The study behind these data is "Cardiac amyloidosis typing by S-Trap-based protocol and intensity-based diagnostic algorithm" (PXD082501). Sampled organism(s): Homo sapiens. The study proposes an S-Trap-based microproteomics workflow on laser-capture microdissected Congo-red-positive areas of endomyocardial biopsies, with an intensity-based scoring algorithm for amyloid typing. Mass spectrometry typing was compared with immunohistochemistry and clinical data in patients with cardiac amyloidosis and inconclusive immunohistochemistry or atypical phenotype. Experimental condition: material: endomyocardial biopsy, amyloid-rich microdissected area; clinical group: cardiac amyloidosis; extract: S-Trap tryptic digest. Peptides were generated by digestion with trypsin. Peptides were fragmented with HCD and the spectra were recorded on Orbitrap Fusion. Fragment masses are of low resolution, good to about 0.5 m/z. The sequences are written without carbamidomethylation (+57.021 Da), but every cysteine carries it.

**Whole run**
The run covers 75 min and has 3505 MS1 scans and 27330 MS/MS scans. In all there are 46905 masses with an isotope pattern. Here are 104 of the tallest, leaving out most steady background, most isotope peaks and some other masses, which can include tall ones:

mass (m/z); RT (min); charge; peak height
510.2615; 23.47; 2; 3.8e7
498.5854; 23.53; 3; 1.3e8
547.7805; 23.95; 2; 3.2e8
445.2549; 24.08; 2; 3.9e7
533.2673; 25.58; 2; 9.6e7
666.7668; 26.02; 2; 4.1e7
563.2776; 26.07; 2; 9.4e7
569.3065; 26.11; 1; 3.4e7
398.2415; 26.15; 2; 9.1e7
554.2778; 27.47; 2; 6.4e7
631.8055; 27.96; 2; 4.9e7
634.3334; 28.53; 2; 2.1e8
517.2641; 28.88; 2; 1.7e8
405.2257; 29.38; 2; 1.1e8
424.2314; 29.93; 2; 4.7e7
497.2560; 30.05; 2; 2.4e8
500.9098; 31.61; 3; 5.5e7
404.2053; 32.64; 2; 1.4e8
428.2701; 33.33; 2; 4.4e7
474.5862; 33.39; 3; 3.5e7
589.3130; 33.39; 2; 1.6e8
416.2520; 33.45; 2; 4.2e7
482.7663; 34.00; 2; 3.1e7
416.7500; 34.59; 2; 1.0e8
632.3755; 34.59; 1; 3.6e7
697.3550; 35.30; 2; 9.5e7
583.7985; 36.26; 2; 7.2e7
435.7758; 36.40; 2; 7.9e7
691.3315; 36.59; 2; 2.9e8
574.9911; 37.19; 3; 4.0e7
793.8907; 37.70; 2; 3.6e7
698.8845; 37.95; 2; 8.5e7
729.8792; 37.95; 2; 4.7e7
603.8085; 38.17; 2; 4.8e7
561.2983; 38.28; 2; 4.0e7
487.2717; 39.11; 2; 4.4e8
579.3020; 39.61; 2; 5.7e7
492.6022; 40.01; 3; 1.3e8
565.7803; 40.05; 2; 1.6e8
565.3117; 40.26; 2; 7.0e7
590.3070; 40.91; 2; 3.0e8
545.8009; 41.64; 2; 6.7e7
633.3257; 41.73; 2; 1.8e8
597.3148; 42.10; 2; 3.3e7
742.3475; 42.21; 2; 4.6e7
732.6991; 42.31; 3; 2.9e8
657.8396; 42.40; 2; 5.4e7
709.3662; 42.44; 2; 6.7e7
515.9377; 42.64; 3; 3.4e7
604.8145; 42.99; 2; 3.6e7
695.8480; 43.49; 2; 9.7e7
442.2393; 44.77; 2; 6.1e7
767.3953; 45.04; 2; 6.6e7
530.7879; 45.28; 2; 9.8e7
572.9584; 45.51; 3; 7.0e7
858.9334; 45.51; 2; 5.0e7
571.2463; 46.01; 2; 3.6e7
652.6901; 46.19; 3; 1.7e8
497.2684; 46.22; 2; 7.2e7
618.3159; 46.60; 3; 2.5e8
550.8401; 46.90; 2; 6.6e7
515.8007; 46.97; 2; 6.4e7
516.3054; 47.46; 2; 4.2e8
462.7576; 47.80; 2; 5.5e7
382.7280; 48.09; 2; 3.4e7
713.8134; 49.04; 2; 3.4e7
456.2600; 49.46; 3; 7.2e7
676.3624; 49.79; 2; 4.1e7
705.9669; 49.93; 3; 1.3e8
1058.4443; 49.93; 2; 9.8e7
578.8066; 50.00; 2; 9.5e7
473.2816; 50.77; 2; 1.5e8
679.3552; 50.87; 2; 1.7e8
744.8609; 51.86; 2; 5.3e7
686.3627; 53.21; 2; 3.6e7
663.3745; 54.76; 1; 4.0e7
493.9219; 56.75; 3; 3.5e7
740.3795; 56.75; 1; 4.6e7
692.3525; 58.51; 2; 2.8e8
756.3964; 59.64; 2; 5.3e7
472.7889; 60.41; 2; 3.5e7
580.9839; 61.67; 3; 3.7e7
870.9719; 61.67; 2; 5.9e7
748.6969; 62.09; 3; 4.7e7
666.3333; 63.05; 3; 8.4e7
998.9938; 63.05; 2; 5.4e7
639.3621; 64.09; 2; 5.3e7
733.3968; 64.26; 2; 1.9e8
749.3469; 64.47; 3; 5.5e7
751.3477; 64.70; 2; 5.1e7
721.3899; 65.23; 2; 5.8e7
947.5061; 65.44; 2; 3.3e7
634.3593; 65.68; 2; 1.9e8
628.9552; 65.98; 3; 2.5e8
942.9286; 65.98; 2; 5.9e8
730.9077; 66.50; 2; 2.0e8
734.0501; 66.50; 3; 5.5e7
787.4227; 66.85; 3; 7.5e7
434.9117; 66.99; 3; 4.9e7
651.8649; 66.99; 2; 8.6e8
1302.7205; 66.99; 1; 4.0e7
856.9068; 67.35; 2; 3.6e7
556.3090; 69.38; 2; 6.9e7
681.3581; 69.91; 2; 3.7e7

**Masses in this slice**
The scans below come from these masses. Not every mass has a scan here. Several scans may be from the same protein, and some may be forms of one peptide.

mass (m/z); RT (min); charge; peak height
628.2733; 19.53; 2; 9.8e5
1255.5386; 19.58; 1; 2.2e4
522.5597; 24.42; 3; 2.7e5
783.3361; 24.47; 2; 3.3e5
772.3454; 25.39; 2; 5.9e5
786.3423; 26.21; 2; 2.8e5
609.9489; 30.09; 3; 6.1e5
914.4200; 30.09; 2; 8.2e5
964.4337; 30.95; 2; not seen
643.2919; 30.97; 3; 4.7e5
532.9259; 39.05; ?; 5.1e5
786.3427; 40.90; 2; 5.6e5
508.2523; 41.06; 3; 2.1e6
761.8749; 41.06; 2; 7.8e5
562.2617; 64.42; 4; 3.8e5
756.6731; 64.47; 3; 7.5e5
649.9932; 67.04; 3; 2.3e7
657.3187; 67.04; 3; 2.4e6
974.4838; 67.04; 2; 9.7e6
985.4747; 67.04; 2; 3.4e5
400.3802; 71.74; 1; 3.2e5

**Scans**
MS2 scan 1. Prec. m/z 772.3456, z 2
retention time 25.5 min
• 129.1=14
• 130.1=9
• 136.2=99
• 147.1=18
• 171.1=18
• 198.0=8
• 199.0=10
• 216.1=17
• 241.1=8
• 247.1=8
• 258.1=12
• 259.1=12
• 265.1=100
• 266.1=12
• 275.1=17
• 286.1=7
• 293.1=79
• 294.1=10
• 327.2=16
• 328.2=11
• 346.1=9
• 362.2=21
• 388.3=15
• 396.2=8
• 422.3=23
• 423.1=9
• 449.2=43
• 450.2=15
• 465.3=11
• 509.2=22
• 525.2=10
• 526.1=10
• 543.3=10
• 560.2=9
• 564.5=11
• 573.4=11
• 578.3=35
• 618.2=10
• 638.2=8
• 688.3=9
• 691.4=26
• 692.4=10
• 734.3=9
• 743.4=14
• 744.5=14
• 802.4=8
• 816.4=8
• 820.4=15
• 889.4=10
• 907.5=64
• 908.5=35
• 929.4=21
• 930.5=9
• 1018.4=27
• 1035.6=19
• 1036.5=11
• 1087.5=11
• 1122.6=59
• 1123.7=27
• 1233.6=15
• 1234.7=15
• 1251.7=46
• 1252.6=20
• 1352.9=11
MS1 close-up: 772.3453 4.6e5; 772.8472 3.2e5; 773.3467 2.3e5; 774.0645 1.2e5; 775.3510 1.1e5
Best candidate: YEESQSELESSQK
Conf.: 0.99
Source protein: Myosin-7 (MYH7, P12883) (or a close relative)
Assigned peaks: 129.1 = y1-H2O+, 147.1 = y1+, 258.1 = y2-NH3+, 265.1 = a2+, 275.1 = b2-H2O+ or y2+, 293.1 = b2+, 346.1 = y6++, 362.2 = y3+, 422.3 = b3+, 423.1 = b3+ isotope, 449.2 = y4+, 450.2 = y4+ isotope, 509.2 = b4+, 578.3 = y5+, 691.4 = y6+, 692.4 = y6+ isotope, 802.4 = y7-H2O+, 820.4 = y7+, 889.4 = y8-H2O+, 907.5 = y8+, 908.5 = y8+ isotope, 1035.6 = y9+, 1036.5 = y9+ isotope, 1122.6 = y10+, 1123.7 = y10+ isotope, 1251.7 = y11+, 1252.6 = y11+ isotope

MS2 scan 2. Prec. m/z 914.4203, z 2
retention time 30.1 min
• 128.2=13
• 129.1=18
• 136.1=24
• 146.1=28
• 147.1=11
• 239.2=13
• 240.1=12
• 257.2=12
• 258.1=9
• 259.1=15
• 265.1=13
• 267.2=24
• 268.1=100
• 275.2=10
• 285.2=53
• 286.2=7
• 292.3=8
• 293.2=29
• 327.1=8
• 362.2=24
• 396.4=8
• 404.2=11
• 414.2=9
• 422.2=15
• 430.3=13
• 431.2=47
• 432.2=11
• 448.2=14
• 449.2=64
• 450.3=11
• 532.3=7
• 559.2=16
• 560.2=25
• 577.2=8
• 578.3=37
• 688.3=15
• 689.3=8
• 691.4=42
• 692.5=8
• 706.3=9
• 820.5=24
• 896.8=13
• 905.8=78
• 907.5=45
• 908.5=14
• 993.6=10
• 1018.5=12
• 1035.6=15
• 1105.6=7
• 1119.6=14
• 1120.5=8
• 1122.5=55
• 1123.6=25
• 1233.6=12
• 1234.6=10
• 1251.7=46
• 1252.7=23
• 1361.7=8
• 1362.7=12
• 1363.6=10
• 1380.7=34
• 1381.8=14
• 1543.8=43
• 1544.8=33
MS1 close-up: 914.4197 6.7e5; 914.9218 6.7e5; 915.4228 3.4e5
Relative to scan 1, the neutral mass is about 284.15 Da heavier. The peaks in common include that scan's y4+, y5+, y6+, y7+, y8+, y9+, y10+ and y11+. Moved by the same mass: that scan's b2+ to 577.2 (b4+ here), b3+ to 706.3 (b5+ here).
Best candidate: QK[+27.9949]YEESQSELESSQK
Conf.: 0.90
Source protein: Myosin-7 (MYH7, P12883) (or a close relative)
Assigned peaks: 129.1 = y1-H2O+, 136.1 = imm(Y), 147.1 = y1+, 257.2 = a2+ or y2-H2O+, 267.2 = b2-H2O+, 268.1 = b2-NH3+, 275.2 = y2+, 285.2 = b2+, 362.2 = y3+, 430.3 = b3-H2O+, 431.2 = b3-NH3+ or y4-H2O+, 448.2 = b3+, 449.2 = y4+, 450.3 = y4+ isotope, 559.2 = b4-H2O+, 560.2 = b4-NH3+, 577.2 = b4+, 578.3 = y5+, 688.3 = b5-H2O+, 691.4 = y6+, 692.5 = y6+ isotope, 706.3 = b5+, 820.5 = y7+, 905.8 = precursor-H2O++, 907.5 = y8+, 908.5 = y8+ isotope, 1018.5 = y9-NH3+, 1035.6 = y9+, 1105.6 = y10-NH3+, 1122.5 = y10+, 1123.6 = y10+ isotope, 1233.6 = b10-NH3+ or y11-H2O+, 1251.7 = y11+, 1252.7 = y11+ isotope, 1361.7 = b11-H2O+, 1362.7 = b11-NH3+ or y12-H2O+, 1380.7 = y12+, 1381.8 = y12+ isotope, 1543.8 = y13+, 1544.8 = y13+ isotope

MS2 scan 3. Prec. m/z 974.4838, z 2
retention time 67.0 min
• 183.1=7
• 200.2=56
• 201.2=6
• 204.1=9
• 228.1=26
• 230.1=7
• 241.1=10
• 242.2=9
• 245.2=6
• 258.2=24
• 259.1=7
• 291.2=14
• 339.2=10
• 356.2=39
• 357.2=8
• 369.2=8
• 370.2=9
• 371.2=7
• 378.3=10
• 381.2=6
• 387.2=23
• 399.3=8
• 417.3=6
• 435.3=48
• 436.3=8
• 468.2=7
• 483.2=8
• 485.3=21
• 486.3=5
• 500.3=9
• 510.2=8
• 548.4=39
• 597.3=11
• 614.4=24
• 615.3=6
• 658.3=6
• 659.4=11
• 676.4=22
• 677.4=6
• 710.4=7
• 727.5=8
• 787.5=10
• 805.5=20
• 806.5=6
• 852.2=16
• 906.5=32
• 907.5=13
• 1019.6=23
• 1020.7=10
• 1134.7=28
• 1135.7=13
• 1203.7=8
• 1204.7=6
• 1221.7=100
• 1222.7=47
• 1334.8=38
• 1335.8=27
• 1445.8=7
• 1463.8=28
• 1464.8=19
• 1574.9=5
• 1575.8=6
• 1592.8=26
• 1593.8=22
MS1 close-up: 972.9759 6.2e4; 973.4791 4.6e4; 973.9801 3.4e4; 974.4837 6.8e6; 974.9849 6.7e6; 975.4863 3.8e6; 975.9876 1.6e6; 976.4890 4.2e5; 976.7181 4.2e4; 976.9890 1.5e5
Best candidate: NLQEEISDLTEQLGSSGK
Conf.: 0.99
Source protein: Myosin-7 (MYH7, P12883)
Assigned peaks: 200.2 = a2+, 204.1 = y2+, 228.1 = b2+, 291.2 = y3+, 339.2 = b3-NH3+, 356.2 = b3+, 357.2 = b3+ isotope, 378.3 = y4+, 417.3 = y5-H2O+, 435.3 = y5+, 436.3 = y5+ isotope, 468.2 = b4-NH3+, 485.3 = b4+, 486.3 = b4+ isotope, 510.2 = y10++, 548.4 = y6+, 597.3 = b5-NH3+, 614.4 = b5+, 615.3 = b5+ isotope, 658.3 = y7-H2O+, 676.4 = y7+, 677.4 = y7+ isotope, 710.4 = b6-NH3+, 727.5 = b6+, 787.5 = y8-H2O+, 805.5 = y8+, 806.5 = y8+ isotope, 852.2 = y16-H2O++, 906.5 = y9+, 907.5 = y9+ isotope, 1019.6 = y10+, 1020.7 = y10+ isotope, 1134.7 = y11+, 1135.7 = y11+ isotope, 1203.7 = y12-H2O+, 1221.7 = y12+, 1222.7 = y12+ isotope, 1334.8 = y13+, 1335.8 = y13+ isotope, 1445.8 = y14-H2O+, 1463.8 = y14+, 1464.8 = y14+ isotope, 1574.9 = y15-H2O+, 1575.8 = y15-NH3+, 1592.8 = y15+, 1593.8 = y15+ isotope

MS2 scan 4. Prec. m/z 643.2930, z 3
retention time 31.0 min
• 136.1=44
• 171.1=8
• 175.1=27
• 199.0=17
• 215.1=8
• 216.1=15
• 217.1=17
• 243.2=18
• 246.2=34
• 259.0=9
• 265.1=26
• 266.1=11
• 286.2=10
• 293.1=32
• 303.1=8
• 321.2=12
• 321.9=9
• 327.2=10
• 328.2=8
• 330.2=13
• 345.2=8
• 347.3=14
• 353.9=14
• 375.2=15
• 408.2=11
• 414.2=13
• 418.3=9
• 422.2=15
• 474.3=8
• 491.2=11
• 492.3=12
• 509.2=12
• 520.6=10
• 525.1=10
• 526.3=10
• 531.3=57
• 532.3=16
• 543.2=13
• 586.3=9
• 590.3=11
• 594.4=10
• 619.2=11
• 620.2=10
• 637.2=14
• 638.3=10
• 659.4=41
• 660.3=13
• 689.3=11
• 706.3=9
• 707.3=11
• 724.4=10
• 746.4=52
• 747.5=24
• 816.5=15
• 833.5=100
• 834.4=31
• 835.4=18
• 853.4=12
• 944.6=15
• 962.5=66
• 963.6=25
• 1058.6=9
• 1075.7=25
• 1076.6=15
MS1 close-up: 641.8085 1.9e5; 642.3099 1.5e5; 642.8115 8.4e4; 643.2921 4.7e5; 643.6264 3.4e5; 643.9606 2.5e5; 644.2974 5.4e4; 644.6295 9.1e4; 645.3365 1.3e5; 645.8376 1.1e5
Compared with scan 1, the neutral mass is about 384.18 Da heavier. The peaks in common include scan 1's b2+, b3+ and b4+. Shifted by that mass: that scan's y1+ to 531.3 (y4+ here), y3+ to 746.4 (y6+ here), y4+ to 833.5 (y7+ here), y5+ to 962.5 (y8+ here), y6+ to 1075.7 (y9+ here).
Best candidate: YEESQSELESSQK[+27.9949]EAR
Conf.: 0.90
Source protein: Myosin-7 (MYH7, P12883) (or a close relative)
Assigned peaks: 136.1 = imm(Y), 175.1 = y1+, 246.2 = y2+, 265.1 = a2+, 293.1 = b2+, 330.2 = y5++, 375.2 = y3+, 422.2 = b3+, 491.2 = b4-H2O+, 509.2 = b4+, 531.3 = y4+, 532.3 = y4+ isotope, 637.2 = b5+, 659.4 = y5+, 660.3 = y5+ isotope, 706.3 = b6-H2O+, 707.3 = b6-NH3+, 724.4 = b6+, 746.4 = y6+, 747.5 = y6+ isotope, 833.5 = y7+, 834.4 = y7+ isotope, 853.4 = b7+, 962.5 = y8+, 963.6 = y8+ isotope, 1058.6 = y9-NH3+, 1075.7 = y9+, 1076.6 = y9+ isotope

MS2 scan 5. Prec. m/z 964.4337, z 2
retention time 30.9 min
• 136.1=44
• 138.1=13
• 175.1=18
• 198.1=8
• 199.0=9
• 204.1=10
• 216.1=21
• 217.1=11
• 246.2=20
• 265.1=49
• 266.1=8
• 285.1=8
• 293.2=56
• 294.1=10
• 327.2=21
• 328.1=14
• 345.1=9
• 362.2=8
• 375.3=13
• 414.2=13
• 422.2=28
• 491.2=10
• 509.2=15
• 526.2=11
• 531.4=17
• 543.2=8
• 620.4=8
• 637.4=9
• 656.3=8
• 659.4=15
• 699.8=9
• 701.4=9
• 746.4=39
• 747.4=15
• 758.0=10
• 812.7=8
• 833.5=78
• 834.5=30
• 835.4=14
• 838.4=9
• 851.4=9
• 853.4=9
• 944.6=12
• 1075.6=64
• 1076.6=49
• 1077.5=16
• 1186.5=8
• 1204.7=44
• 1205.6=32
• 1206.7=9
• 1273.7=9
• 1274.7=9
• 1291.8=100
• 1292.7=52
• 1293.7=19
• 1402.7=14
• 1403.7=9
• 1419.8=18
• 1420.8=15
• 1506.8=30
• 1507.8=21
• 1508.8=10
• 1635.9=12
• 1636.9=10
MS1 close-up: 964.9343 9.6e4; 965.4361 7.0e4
Same neutral mass as scan 4, in a different charge state and at about the same time. Recurring here: that scan's y1+, y2+, y3+, y4+, y5+, y6+, y7+ and y9+.
Best candidate: YEESQSELESSQK[+27.9949]EAR
Conf.: 0.90
Source protein: Myosin-7 (MYH7, P12883) (or a close relative)
Assigned peaks: 175.1 = y1+, 246.2 = y2+, 265.1 = a2+, 293.2 = b2+, 375.3 = y3+, 422.2 = b3+, 491.2 = b4-H2O+, 509.2 = b4+, 531.4 = y4+, 620.4 = b5-NH3+, 637.4 = b5+, 659.4 = y5+, 701.4 = y12-H2O++, 746.4 = y6+, 747.4 = y6+ isotope, 833.5 = y7+, 834.5 = y7+ isotope, 853.4 = b7+, 944.6 = y8-H2O+, 1075.6 = y9+, 1076.6 = y9+ isotope, 1186.5 = y10-H2O+, 1204.7 = y10+, 1205.6 = y10+ isotope, 1273.7 = y11-H2O+, 1291.8 = y11+, 1292.7 = y11+ isotope, 1402.7 = y12-NH3+, 1403.7 = y12-NH3+ isotope, 1419.8 = y12+, 1420.8 = y12+ isotope, 1506.8 = y13+, 1507.8 = y13+ isotope, 1635.9 = y14+, 1636.9 = y14+ isotope

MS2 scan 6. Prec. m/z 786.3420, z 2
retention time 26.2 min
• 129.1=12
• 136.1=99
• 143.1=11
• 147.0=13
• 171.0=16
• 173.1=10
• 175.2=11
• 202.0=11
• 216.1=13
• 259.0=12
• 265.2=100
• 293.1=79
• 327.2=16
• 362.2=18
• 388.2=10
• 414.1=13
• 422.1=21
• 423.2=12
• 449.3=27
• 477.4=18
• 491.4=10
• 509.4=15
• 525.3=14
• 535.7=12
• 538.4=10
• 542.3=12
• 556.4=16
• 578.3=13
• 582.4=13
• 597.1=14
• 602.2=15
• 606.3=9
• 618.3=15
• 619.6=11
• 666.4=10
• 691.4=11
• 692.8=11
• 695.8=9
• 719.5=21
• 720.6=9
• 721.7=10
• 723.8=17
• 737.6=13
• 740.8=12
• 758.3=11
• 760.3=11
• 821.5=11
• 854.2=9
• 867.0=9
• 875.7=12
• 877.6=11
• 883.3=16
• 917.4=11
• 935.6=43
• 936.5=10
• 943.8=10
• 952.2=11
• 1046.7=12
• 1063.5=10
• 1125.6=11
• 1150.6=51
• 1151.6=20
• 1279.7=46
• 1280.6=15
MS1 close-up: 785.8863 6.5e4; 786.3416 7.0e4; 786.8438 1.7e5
Against scan 1, the neutral mass is about 27.99 Da heavier. Recurring here: scan 1's b2+, b3+, b4+, y1+, y3+, y4+, y5+ and y6+. Shifted by that mass: scan 1's y8+ to 935.6, y9+ to 1063.5, y10+ to 1150.6, y11+ to 1279.7.
Best candidate: YEESQS[+27.9949]ELESSQK
Conf.: 0.65
Could also be: YEESQSELES[+27.9949]SQK (confidence 0.20)
Too few site-determining ions to place the modification firmly.
Source protein: Myosin-7 (MYH7, P12883) (or a close relative)
Assigned peaks for the leading candidate: 129.1 = y1-H2O+, 147.0 = y1+, 265.2 = a2+, 293.1 = b2+, 362.2 = y3+, 422.1 = b3+, 449.3 = y4+, 509.4 = b4+, 578.3 = y5+, 691.4 = y6+, 917.4 = y8-H2O+, 935.6 = y8+, 936.5 = y8+ isotope, 1063.5 = y9+, 1150.6 = y10+, 1151.6 = y10+ isotope, 1279.7 = y11+, 1280.6 = y11+ isotope

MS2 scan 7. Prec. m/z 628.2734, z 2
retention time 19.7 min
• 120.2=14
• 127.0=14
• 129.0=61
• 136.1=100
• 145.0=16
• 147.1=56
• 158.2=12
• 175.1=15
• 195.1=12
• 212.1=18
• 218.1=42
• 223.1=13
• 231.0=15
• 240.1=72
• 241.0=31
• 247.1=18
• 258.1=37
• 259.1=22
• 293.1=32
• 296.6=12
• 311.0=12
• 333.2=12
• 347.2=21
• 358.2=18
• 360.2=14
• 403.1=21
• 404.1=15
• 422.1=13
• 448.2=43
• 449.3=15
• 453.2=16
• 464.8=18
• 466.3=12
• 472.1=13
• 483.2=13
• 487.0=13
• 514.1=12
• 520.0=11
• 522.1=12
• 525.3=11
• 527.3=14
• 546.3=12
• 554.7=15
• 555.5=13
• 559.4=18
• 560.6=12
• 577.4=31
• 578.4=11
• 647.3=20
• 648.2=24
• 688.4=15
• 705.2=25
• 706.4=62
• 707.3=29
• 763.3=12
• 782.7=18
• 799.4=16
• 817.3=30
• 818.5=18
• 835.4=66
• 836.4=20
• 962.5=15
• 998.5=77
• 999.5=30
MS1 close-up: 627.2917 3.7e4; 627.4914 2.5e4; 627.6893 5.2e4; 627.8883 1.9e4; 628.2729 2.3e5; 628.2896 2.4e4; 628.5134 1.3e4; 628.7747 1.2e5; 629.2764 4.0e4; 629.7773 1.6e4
Best candidate: EQYEEETEAK
Conf.: 0.99
Source protein: Myosin-7 (MYH7, P12883) (or a close relative)
Assigned peaks: 129.0 = y1-H2O+, 136.1 = imm(Y), 147.1 = y1+, 218.1 = y2+, 240.1 = b2-H2O+, 258.1 = b2+, 347.2 = y3+, 403.1 = b3-H2O+, 448.2 = y4+, 449.3 = y4+ isotope, 577.4 = y5+, 578.4 = y5+ isotope, 688.4 = y6-H2O+, 706.4 = y6+, 707.3 = y6+ isotope, 835.4 = y7+, 836.4 = y7+ isotope, 998.5 = y8+, 999.5 = y8+ isotope

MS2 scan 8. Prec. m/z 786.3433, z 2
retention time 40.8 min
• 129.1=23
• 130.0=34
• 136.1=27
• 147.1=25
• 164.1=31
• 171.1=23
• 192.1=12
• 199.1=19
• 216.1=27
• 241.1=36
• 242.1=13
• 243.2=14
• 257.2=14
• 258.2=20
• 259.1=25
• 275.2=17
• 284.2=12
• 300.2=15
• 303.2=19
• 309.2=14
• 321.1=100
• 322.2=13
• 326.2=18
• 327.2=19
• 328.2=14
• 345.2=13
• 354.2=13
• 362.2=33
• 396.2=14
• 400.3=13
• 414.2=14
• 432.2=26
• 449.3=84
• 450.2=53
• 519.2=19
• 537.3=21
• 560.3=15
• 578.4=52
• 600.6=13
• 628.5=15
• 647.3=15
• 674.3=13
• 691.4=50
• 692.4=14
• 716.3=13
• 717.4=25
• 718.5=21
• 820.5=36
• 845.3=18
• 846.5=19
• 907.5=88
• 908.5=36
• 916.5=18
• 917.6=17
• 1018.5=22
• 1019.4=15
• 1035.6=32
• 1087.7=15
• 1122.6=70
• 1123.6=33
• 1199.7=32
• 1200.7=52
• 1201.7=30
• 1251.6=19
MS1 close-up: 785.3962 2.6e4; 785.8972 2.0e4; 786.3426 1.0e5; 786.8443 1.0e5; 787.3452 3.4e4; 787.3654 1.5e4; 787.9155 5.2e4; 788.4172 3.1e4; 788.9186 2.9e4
Against scan 1, this peptide measures about 28.00 Da heavier. The peaks in common include that scan's y4+, y5+, y6+, y7+, y8+, y9+, y10+ and y11+. Shifted by that mass: that scan's b2+ to 321.1, b4+ to 537.3.
Best candidate: [+27.9949]-YEESQSELESSQK
Conf.: 0.85
Source protein: Myosin-7 (MYH7, P12883) (or a close relative)
Assigned peaks: 129.1 = y1-H2O+, 136.1 = imm(Y), 147.1 = y1+, 164.1 = a1+, 192.1 = b1+, 257.2 = y2-H2O+, 258.2 = y2-NH3+, 275.2 = y2+, 303.2 = b2-H2O+, 321.1 = b2+, 345.2 = y3-NH3+, 362.2 = y3+, 432.2 = b3-H2O+, 449.3 = y4+, 519.2 = b4-H2O+, 537.3 = b4+, 560.3 = y5-H2O+, 578.4 = y5+, 647.3 = b5-H2O+, 674.3 = y6-NH3+, 691.4 = y6+, 692.4 = y6+ isotope, 820.5 = y7+, 907.5 = y8+, 908.5 = y8+ isotope, 1018.5 = y9-NH3+, 1019.4 = y9-NH3+ isotope, 1035.6 = y9+, 1122.6 = y10+, 1123.6 = y10+ isotope, 1251.6 = y11+

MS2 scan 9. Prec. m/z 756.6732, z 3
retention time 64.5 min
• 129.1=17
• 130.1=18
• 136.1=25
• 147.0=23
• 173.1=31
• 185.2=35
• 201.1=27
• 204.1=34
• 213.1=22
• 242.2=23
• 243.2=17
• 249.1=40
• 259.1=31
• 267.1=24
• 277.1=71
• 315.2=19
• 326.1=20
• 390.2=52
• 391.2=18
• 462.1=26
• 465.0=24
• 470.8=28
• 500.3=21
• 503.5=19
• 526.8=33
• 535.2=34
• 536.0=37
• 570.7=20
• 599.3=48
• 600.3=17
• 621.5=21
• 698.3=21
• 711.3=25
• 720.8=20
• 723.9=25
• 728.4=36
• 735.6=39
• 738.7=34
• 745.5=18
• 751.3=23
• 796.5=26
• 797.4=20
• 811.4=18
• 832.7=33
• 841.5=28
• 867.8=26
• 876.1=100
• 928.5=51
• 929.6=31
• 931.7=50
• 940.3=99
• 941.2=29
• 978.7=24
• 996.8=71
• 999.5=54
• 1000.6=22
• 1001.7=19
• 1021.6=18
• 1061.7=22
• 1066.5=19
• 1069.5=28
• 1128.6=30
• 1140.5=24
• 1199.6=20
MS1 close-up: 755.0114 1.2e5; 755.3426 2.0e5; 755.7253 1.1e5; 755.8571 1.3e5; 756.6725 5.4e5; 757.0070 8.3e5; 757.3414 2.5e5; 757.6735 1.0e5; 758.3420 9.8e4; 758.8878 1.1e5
Best candidate: M[+15.9949]ELQSALEEAEASLEHEEGK with a sodium ion in place of a proton (+21.982 Da); the site is not settled
Conf.: 0.90
Source protein: Myosin-7 (MYH7, P12883)
Assigned peaks: 129.1 = y1-H2O+, 147.0 = y1+, 204.1 = y2+, 249.1 = a2+, 259.1 = b2-H2O+, 277.1 = b2+, 315.2 = y3-H2O+, 390.2 = b3+, 391.2 = b3+ isotope, 465.0 = y8++, 500.3 = b4-H2O+ or y9++, 570.7 = b10++, 599.3 = y5+, 711.3 = y6-NH3+, 728.4 = y6+, 832.7 = y15++, 841.5 = y7+, 876.1 = y16++, 928.5 = y8+, 929.6 = y8+ isotope, 940.3 = y17++, 996.8 = y18++, 999.5 = y9+, 1000.6 = y9+ isotope, 1061.7 = b19++, 1069.5 = b9+, 1128.6 = y10+, 1140.5 = b10+, 1199.6 = y11+

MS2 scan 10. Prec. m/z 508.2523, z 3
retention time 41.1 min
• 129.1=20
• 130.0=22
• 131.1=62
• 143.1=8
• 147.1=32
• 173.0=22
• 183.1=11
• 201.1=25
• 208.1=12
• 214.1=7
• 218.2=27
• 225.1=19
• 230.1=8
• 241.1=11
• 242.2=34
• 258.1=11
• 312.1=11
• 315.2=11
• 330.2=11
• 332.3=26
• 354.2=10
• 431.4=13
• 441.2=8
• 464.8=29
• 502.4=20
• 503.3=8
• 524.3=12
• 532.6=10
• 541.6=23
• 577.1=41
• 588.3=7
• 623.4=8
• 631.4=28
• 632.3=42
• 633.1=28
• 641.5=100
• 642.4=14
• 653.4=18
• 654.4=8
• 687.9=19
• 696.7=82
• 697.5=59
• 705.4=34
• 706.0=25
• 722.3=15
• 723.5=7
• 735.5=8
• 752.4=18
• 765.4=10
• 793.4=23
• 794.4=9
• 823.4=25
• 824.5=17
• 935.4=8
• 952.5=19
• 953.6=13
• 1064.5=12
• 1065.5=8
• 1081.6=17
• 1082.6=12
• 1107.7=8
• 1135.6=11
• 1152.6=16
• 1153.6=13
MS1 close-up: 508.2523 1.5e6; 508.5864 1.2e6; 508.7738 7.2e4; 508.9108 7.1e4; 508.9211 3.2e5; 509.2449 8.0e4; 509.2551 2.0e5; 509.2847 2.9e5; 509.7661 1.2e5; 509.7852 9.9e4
Best candidate: LQEAEEAVEAVNAK plus a sodium ion in place of a proton (+21.982 Da), site not determined
Conf.: 0.90
Source protein: Myosin-7 (MYH7, P12883)
Assigned peaks: 129.1 = y1-H2O+, 147.1 = y1+, 201.1 = y2-NH3+, 214.1 = a2+, 218.2 = y2+, 242.2 = b2+, 315.2 = y3-NH3+, 332.3 = y3+, 354.2 = b3-NH3+, 431.4 = y4+, 502.4 = y5+, 503.3 = y5+ isotope, 541.6 = y10++, 577.1 = y11++, 631.4 = y6+, 632.3 = y12-H2O++, 641.5 = y12++, 653.4 = b12++, 705.4 = y13++, 722.3 = b6+, 723.5 = b6+ isotope, 793.4 = b7+, 794.4 = b7+ isotope, 935.4 = y9-NH3+, 952.5 = y9+, 953.6 = y9+ isotope, 1064.5 = y10-NH3+ or a10+, 1081.6 = y10+, 1082.6 = y10+ isotope, 1135.6 = y11-NH3+, 1152.6 = y11+, 1153.6 = y11+ isotope

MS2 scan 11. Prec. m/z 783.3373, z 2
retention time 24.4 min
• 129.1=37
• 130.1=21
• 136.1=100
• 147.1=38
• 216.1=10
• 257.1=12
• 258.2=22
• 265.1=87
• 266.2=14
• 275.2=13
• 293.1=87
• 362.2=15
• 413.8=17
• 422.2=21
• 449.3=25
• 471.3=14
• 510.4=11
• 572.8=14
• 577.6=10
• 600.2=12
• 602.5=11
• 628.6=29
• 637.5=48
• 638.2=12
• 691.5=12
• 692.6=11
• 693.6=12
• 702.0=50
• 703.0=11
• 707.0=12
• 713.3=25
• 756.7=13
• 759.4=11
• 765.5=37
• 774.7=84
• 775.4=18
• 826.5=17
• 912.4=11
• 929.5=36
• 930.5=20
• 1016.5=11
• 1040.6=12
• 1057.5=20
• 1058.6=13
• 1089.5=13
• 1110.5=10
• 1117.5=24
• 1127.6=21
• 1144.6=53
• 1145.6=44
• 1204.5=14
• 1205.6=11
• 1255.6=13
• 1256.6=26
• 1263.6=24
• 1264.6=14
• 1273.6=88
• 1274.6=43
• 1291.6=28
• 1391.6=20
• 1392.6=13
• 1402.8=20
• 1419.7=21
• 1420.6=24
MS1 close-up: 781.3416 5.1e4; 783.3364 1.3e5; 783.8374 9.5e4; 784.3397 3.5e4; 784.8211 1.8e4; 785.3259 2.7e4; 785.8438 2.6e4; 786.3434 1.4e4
Against scan 1, the neutral mass is about 21.98 Da heavier. The peaks in common include that scan's b2+, b3+, y1+, y3+ and y4+. Shifted by that mass: that scan's y6+ to 713.3, y8+ to 929.5, y9+ to 1057.5, y10+ to 1144.6, y11+ to 1273.6.
Best candidate: YEESQSELESSQK with a sodium ion in place of a proton (+21.982 Da) (unlocalised)
Conf.: 0.90
Source protein: Myosin-7 (MYH7, P12883) (or a close relative)
Assigned peaks: 129.1 = y1-H2O+, 147.1 = y1+, 258.2 = y2-NH3+, 265.1 = a2+, 275.2 = y2+, 293.1 = b2+, 362.2 = y3+, 422.2 = b3+, 449.3 = y4+, 572.8 = y10++, 637.5 = y11++ or b5+, 702.0 = y12++, 713.3 = y6+, 774.7 = precursor-H2O++, 929.5 = y8+, 930.5 = y8+ isotope, 1040.6 = y9-NH3+, 1057.5 = y9+, 1058.6 = y9+ isotope, 1089.5 = a9+, 1117.5 = b9+, 1127.6 = y10-NH3+, 1144.6 = y10+, 1145.6 = y10+ isotope, 1204.5 = b10+, 1205.6 = b10+ isotope, 1255.6 = y11-H2O+, 1263.6 = a11+, 1273.6 = y11+, 1274.6 = y11+ isotope, 1291.6 = b11+, 1391.6 = a12+, 1402.8 = y12+, 1419.7 = b12+

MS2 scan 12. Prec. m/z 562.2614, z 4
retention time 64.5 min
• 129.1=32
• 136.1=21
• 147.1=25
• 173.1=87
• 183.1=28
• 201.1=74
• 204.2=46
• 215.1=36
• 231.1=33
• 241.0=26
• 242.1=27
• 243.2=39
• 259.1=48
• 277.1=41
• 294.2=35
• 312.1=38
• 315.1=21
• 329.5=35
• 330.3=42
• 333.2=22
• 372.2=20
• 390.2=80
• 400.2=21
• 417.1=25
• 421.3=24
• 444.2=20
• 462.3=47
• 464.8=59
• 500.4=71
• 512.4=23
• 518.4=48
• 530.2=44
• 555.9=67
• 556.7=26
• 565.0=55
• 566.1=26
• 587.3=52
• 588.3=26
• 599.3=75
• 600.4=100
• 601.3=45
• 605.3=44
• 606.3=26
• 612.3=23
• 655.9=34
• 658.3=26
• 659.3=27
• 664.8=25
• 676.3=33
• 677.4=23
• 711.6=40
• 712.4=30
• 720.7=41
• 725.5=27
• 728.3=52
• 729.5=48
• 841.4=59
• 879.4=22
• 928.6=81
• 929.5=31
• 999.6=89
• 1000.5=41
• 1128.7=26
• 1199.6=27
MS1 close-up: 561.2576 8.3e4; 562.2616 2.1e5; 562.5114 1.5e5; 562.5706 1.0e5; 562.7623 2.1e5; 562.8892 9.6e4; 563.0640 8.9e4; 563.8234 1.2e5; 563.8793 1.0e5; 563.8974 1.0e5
Relative to scan 9, this peptide measures about 21.98 Da lighter. The peaks in common include scan 9's y5+, y6+, y7+, y8+, y8++, y9+, y10+ and y11+.
Best candidate: M[+15.9949]ELQSALEEAEASLEHEEGK
Conf.: 0.99
Source protein: Myosin-7 (MYH7, P12883)
Assigned peaks: 129.1 = y1-H2O+, 147.1 = y1+, 204.2 = y2+, 259.1 = b2-H2O+, 277.1 = b2+, 315.1 = y3-H2O+, 333.2 = y3+, 372.2 = b3-H2O+, 390.2 = b3+, 421.3 = y7++, 462.3 = y4+, 464.8 = y8++, 518.4 = b4+, 565.0 = y10++, 587.3 = b5-H2O+, 599.3 = y5+, 600.4 = y11++, 605.3 = b5+, 658.3 = b6-H2O+, 659.3 = b6-NH3+, 664.8 = y12++, 676.3 = b6+, 728.3 = y6+, 841.4 = y7+, 928.6 = y8+, 929.5 = y8+ isotope, 999.6 = y9+, 1000.5 = y9+ isotope, 1128.7 = y10+, 1199.6 = y11+

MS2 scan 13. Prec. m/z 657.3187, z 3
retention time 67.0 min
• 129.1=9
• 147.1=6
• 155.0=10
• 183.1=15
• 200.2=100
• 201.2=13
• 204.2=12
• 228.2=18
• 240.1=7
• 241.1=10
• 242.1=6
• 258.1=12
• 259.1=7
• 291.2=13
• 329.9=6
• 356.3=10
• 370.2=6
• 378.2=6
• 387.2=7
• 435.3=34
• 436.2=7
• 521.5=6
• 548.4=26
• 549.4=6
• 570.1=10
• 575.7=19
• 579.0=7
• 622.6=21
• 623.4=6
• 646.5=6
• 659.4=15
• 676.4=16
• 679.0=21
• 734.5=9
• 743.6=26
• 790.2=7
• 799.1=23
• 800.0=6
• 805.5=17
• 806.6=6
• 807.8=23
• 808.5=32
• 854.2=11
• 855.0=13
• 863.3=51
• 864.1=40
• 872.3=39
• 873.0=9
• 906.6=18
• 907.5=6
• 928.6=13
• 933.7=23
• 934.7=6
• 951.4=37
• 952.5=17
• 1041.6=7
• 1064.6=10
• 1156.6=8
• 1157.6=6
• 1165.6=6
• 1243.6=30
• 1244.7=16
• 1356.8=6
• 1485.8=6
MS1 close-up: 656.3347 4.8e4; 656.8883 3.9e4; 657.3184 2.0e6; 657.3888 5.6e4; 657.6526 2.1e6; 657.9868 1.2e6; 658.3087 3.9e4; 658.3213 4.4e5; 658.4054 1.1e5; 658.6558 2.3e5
Relative to scan 3, this peptide measures about 21.98 Da heavier. Shared peaks include scan 3's y2+, y3+, y4+, y5+, y6+, y7+, y8+ and y9+. Moved by the same mass: that scan's y11+ to 1156.6, y12+ to 1243.6, y13+ to 1356.8, y14+ to 1485.8.
Best candidate: NLQEEISDLTEQLGSSGK and a sodium ion in place of a proton (+21.982 Da), position not fixed by the fragments
Conf.: 0.90
Source protein: Myosin-7 (MYH7, P12883)
Assigned peaks: 129.1 = y1-H2O+, 147.1 = y1+, 200.2 = a2+, 204.2 = y2+, 228.2 = b2+, 291.2 = y3+, 356.3 = b3+, 378.2 = y4+, 435.3 = y5+, 436.2 = y5+ isotope, 548.4 = y6+, 549.4 = y6+ isotope, 579.0 = y11++, 622.6 = y12++, 659.4 = y7-NH3+, 676.4 = y7+, 679.0 = y13++, 734.5 = y14-H2O++, 743.6 = y14++, 799.1 = y15-H2O++, 805.5 = y8+, 806.6 = y8+ isotope, 807.8 = y15++, 872.3 = y16++, 906.6 = y9+, 907.5 = y9+ isotope, 928.6 = y17++, 951.4 = b8+, 952.5 = b8+ isotope, 1064.6 = b9+, 1156.6 = y11+, 1157.6 = y11+ isotope, 1165.6 = b10+, 1243.6 = y12+, 1244.7 = y12+ isotope, 1356.8 = y13+, 1485.8 = y14+

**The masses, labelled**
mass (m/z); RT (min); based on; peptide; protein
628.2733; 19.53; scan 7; EQYEEETEAK; MYH7 (or a close relative)
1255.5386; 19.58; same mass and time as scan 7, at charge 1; EQYEEETEAK; MYH7 (or a close relative)
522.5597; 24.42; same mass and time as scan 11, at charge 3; YEESQSELESSQK with a sodium ion in place of a proton (+21.982 Da) (unlocalised); MYH7 (or a close relative)
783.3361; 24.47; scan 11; YEESQSELESSQK with a sodium ion in place of a proton (+21.982 Da) (unlocalised); MYH7 (or a close relative)
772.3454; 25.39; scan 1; YEESQSELESSQK; MYH7 (or a close relative)
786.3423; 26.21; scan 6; YEESQS[+27.9949]ELESSQK (site uncertain); MYH7 (or a close relative)
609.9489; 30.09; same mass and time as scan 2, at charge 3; QK[+27.9949]YEESQSELESSQK; MYH7 (or a close relative)
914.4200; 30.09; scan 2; QK[+27.9949]YEESQSELESSQK; MYH7 (or a close relative)
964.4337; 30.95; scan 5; YEESQSELESSQK[+27.9949]EAR; MYH7 (or a close relative)
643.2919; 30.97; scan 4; YEESQSELESSQK[+27.9949]EAR; MYH7 (or a close relative)
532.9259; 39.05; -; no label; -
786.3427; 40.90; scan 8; [+27.9949]-YEESQSELESSQK; MYH7 (or a close relative)
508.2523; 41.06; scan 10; LQEAEEAVEAVNAK with a sodium ion in place of a proton (+21.982 Da) (unlocalised); MYH7
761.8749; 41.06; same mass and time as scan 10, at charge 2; LQEAEEAVEAVNAK and a sodium ion in place of a proton (+21.982 Da), position not fixed by the fragments; MYH7
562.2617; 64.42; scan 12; M[+15.9949]ELQSALEEAEASLEHEEGK; MYH7
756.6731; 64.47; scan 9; M[+15.9949]ELQSALEEAEASLEHEEGK with a sodium ion in place of a proton (+21.982 Da) (unlocalised); MYH7
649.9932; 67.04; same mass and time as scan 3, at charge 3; NLQEEISDLTEQLGSSGK; MYH7
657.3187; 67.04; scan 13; NLQEEISDLTEQLGSSGK with a sodium ion in place of a proton (+21.982 Da) (unlocalised); MYH7
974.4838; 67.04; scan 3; NLQEEISDLTEQLGSSGK; MYH7
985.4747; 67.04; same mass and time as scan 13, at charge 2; NLQEEISDLTEQLGSSGK and a sodium ion in place of a proton (+21.982 Da), position not fixed by the fragments; MYH7
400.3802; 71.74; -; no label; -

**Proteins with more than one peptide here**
- Scans 1, 2, 3, 4, 5, 6, 7, 8, 9, 10, 11, 12 and 13: 7 peptides of Myosin-7 (MYH7, P12883). These scans cover residues 1345-1354, 1397-1410, 1458-1475, 1504-1521 and 1538-1557 of its 1935 residues. 4 of the peptides could also come from a close relative.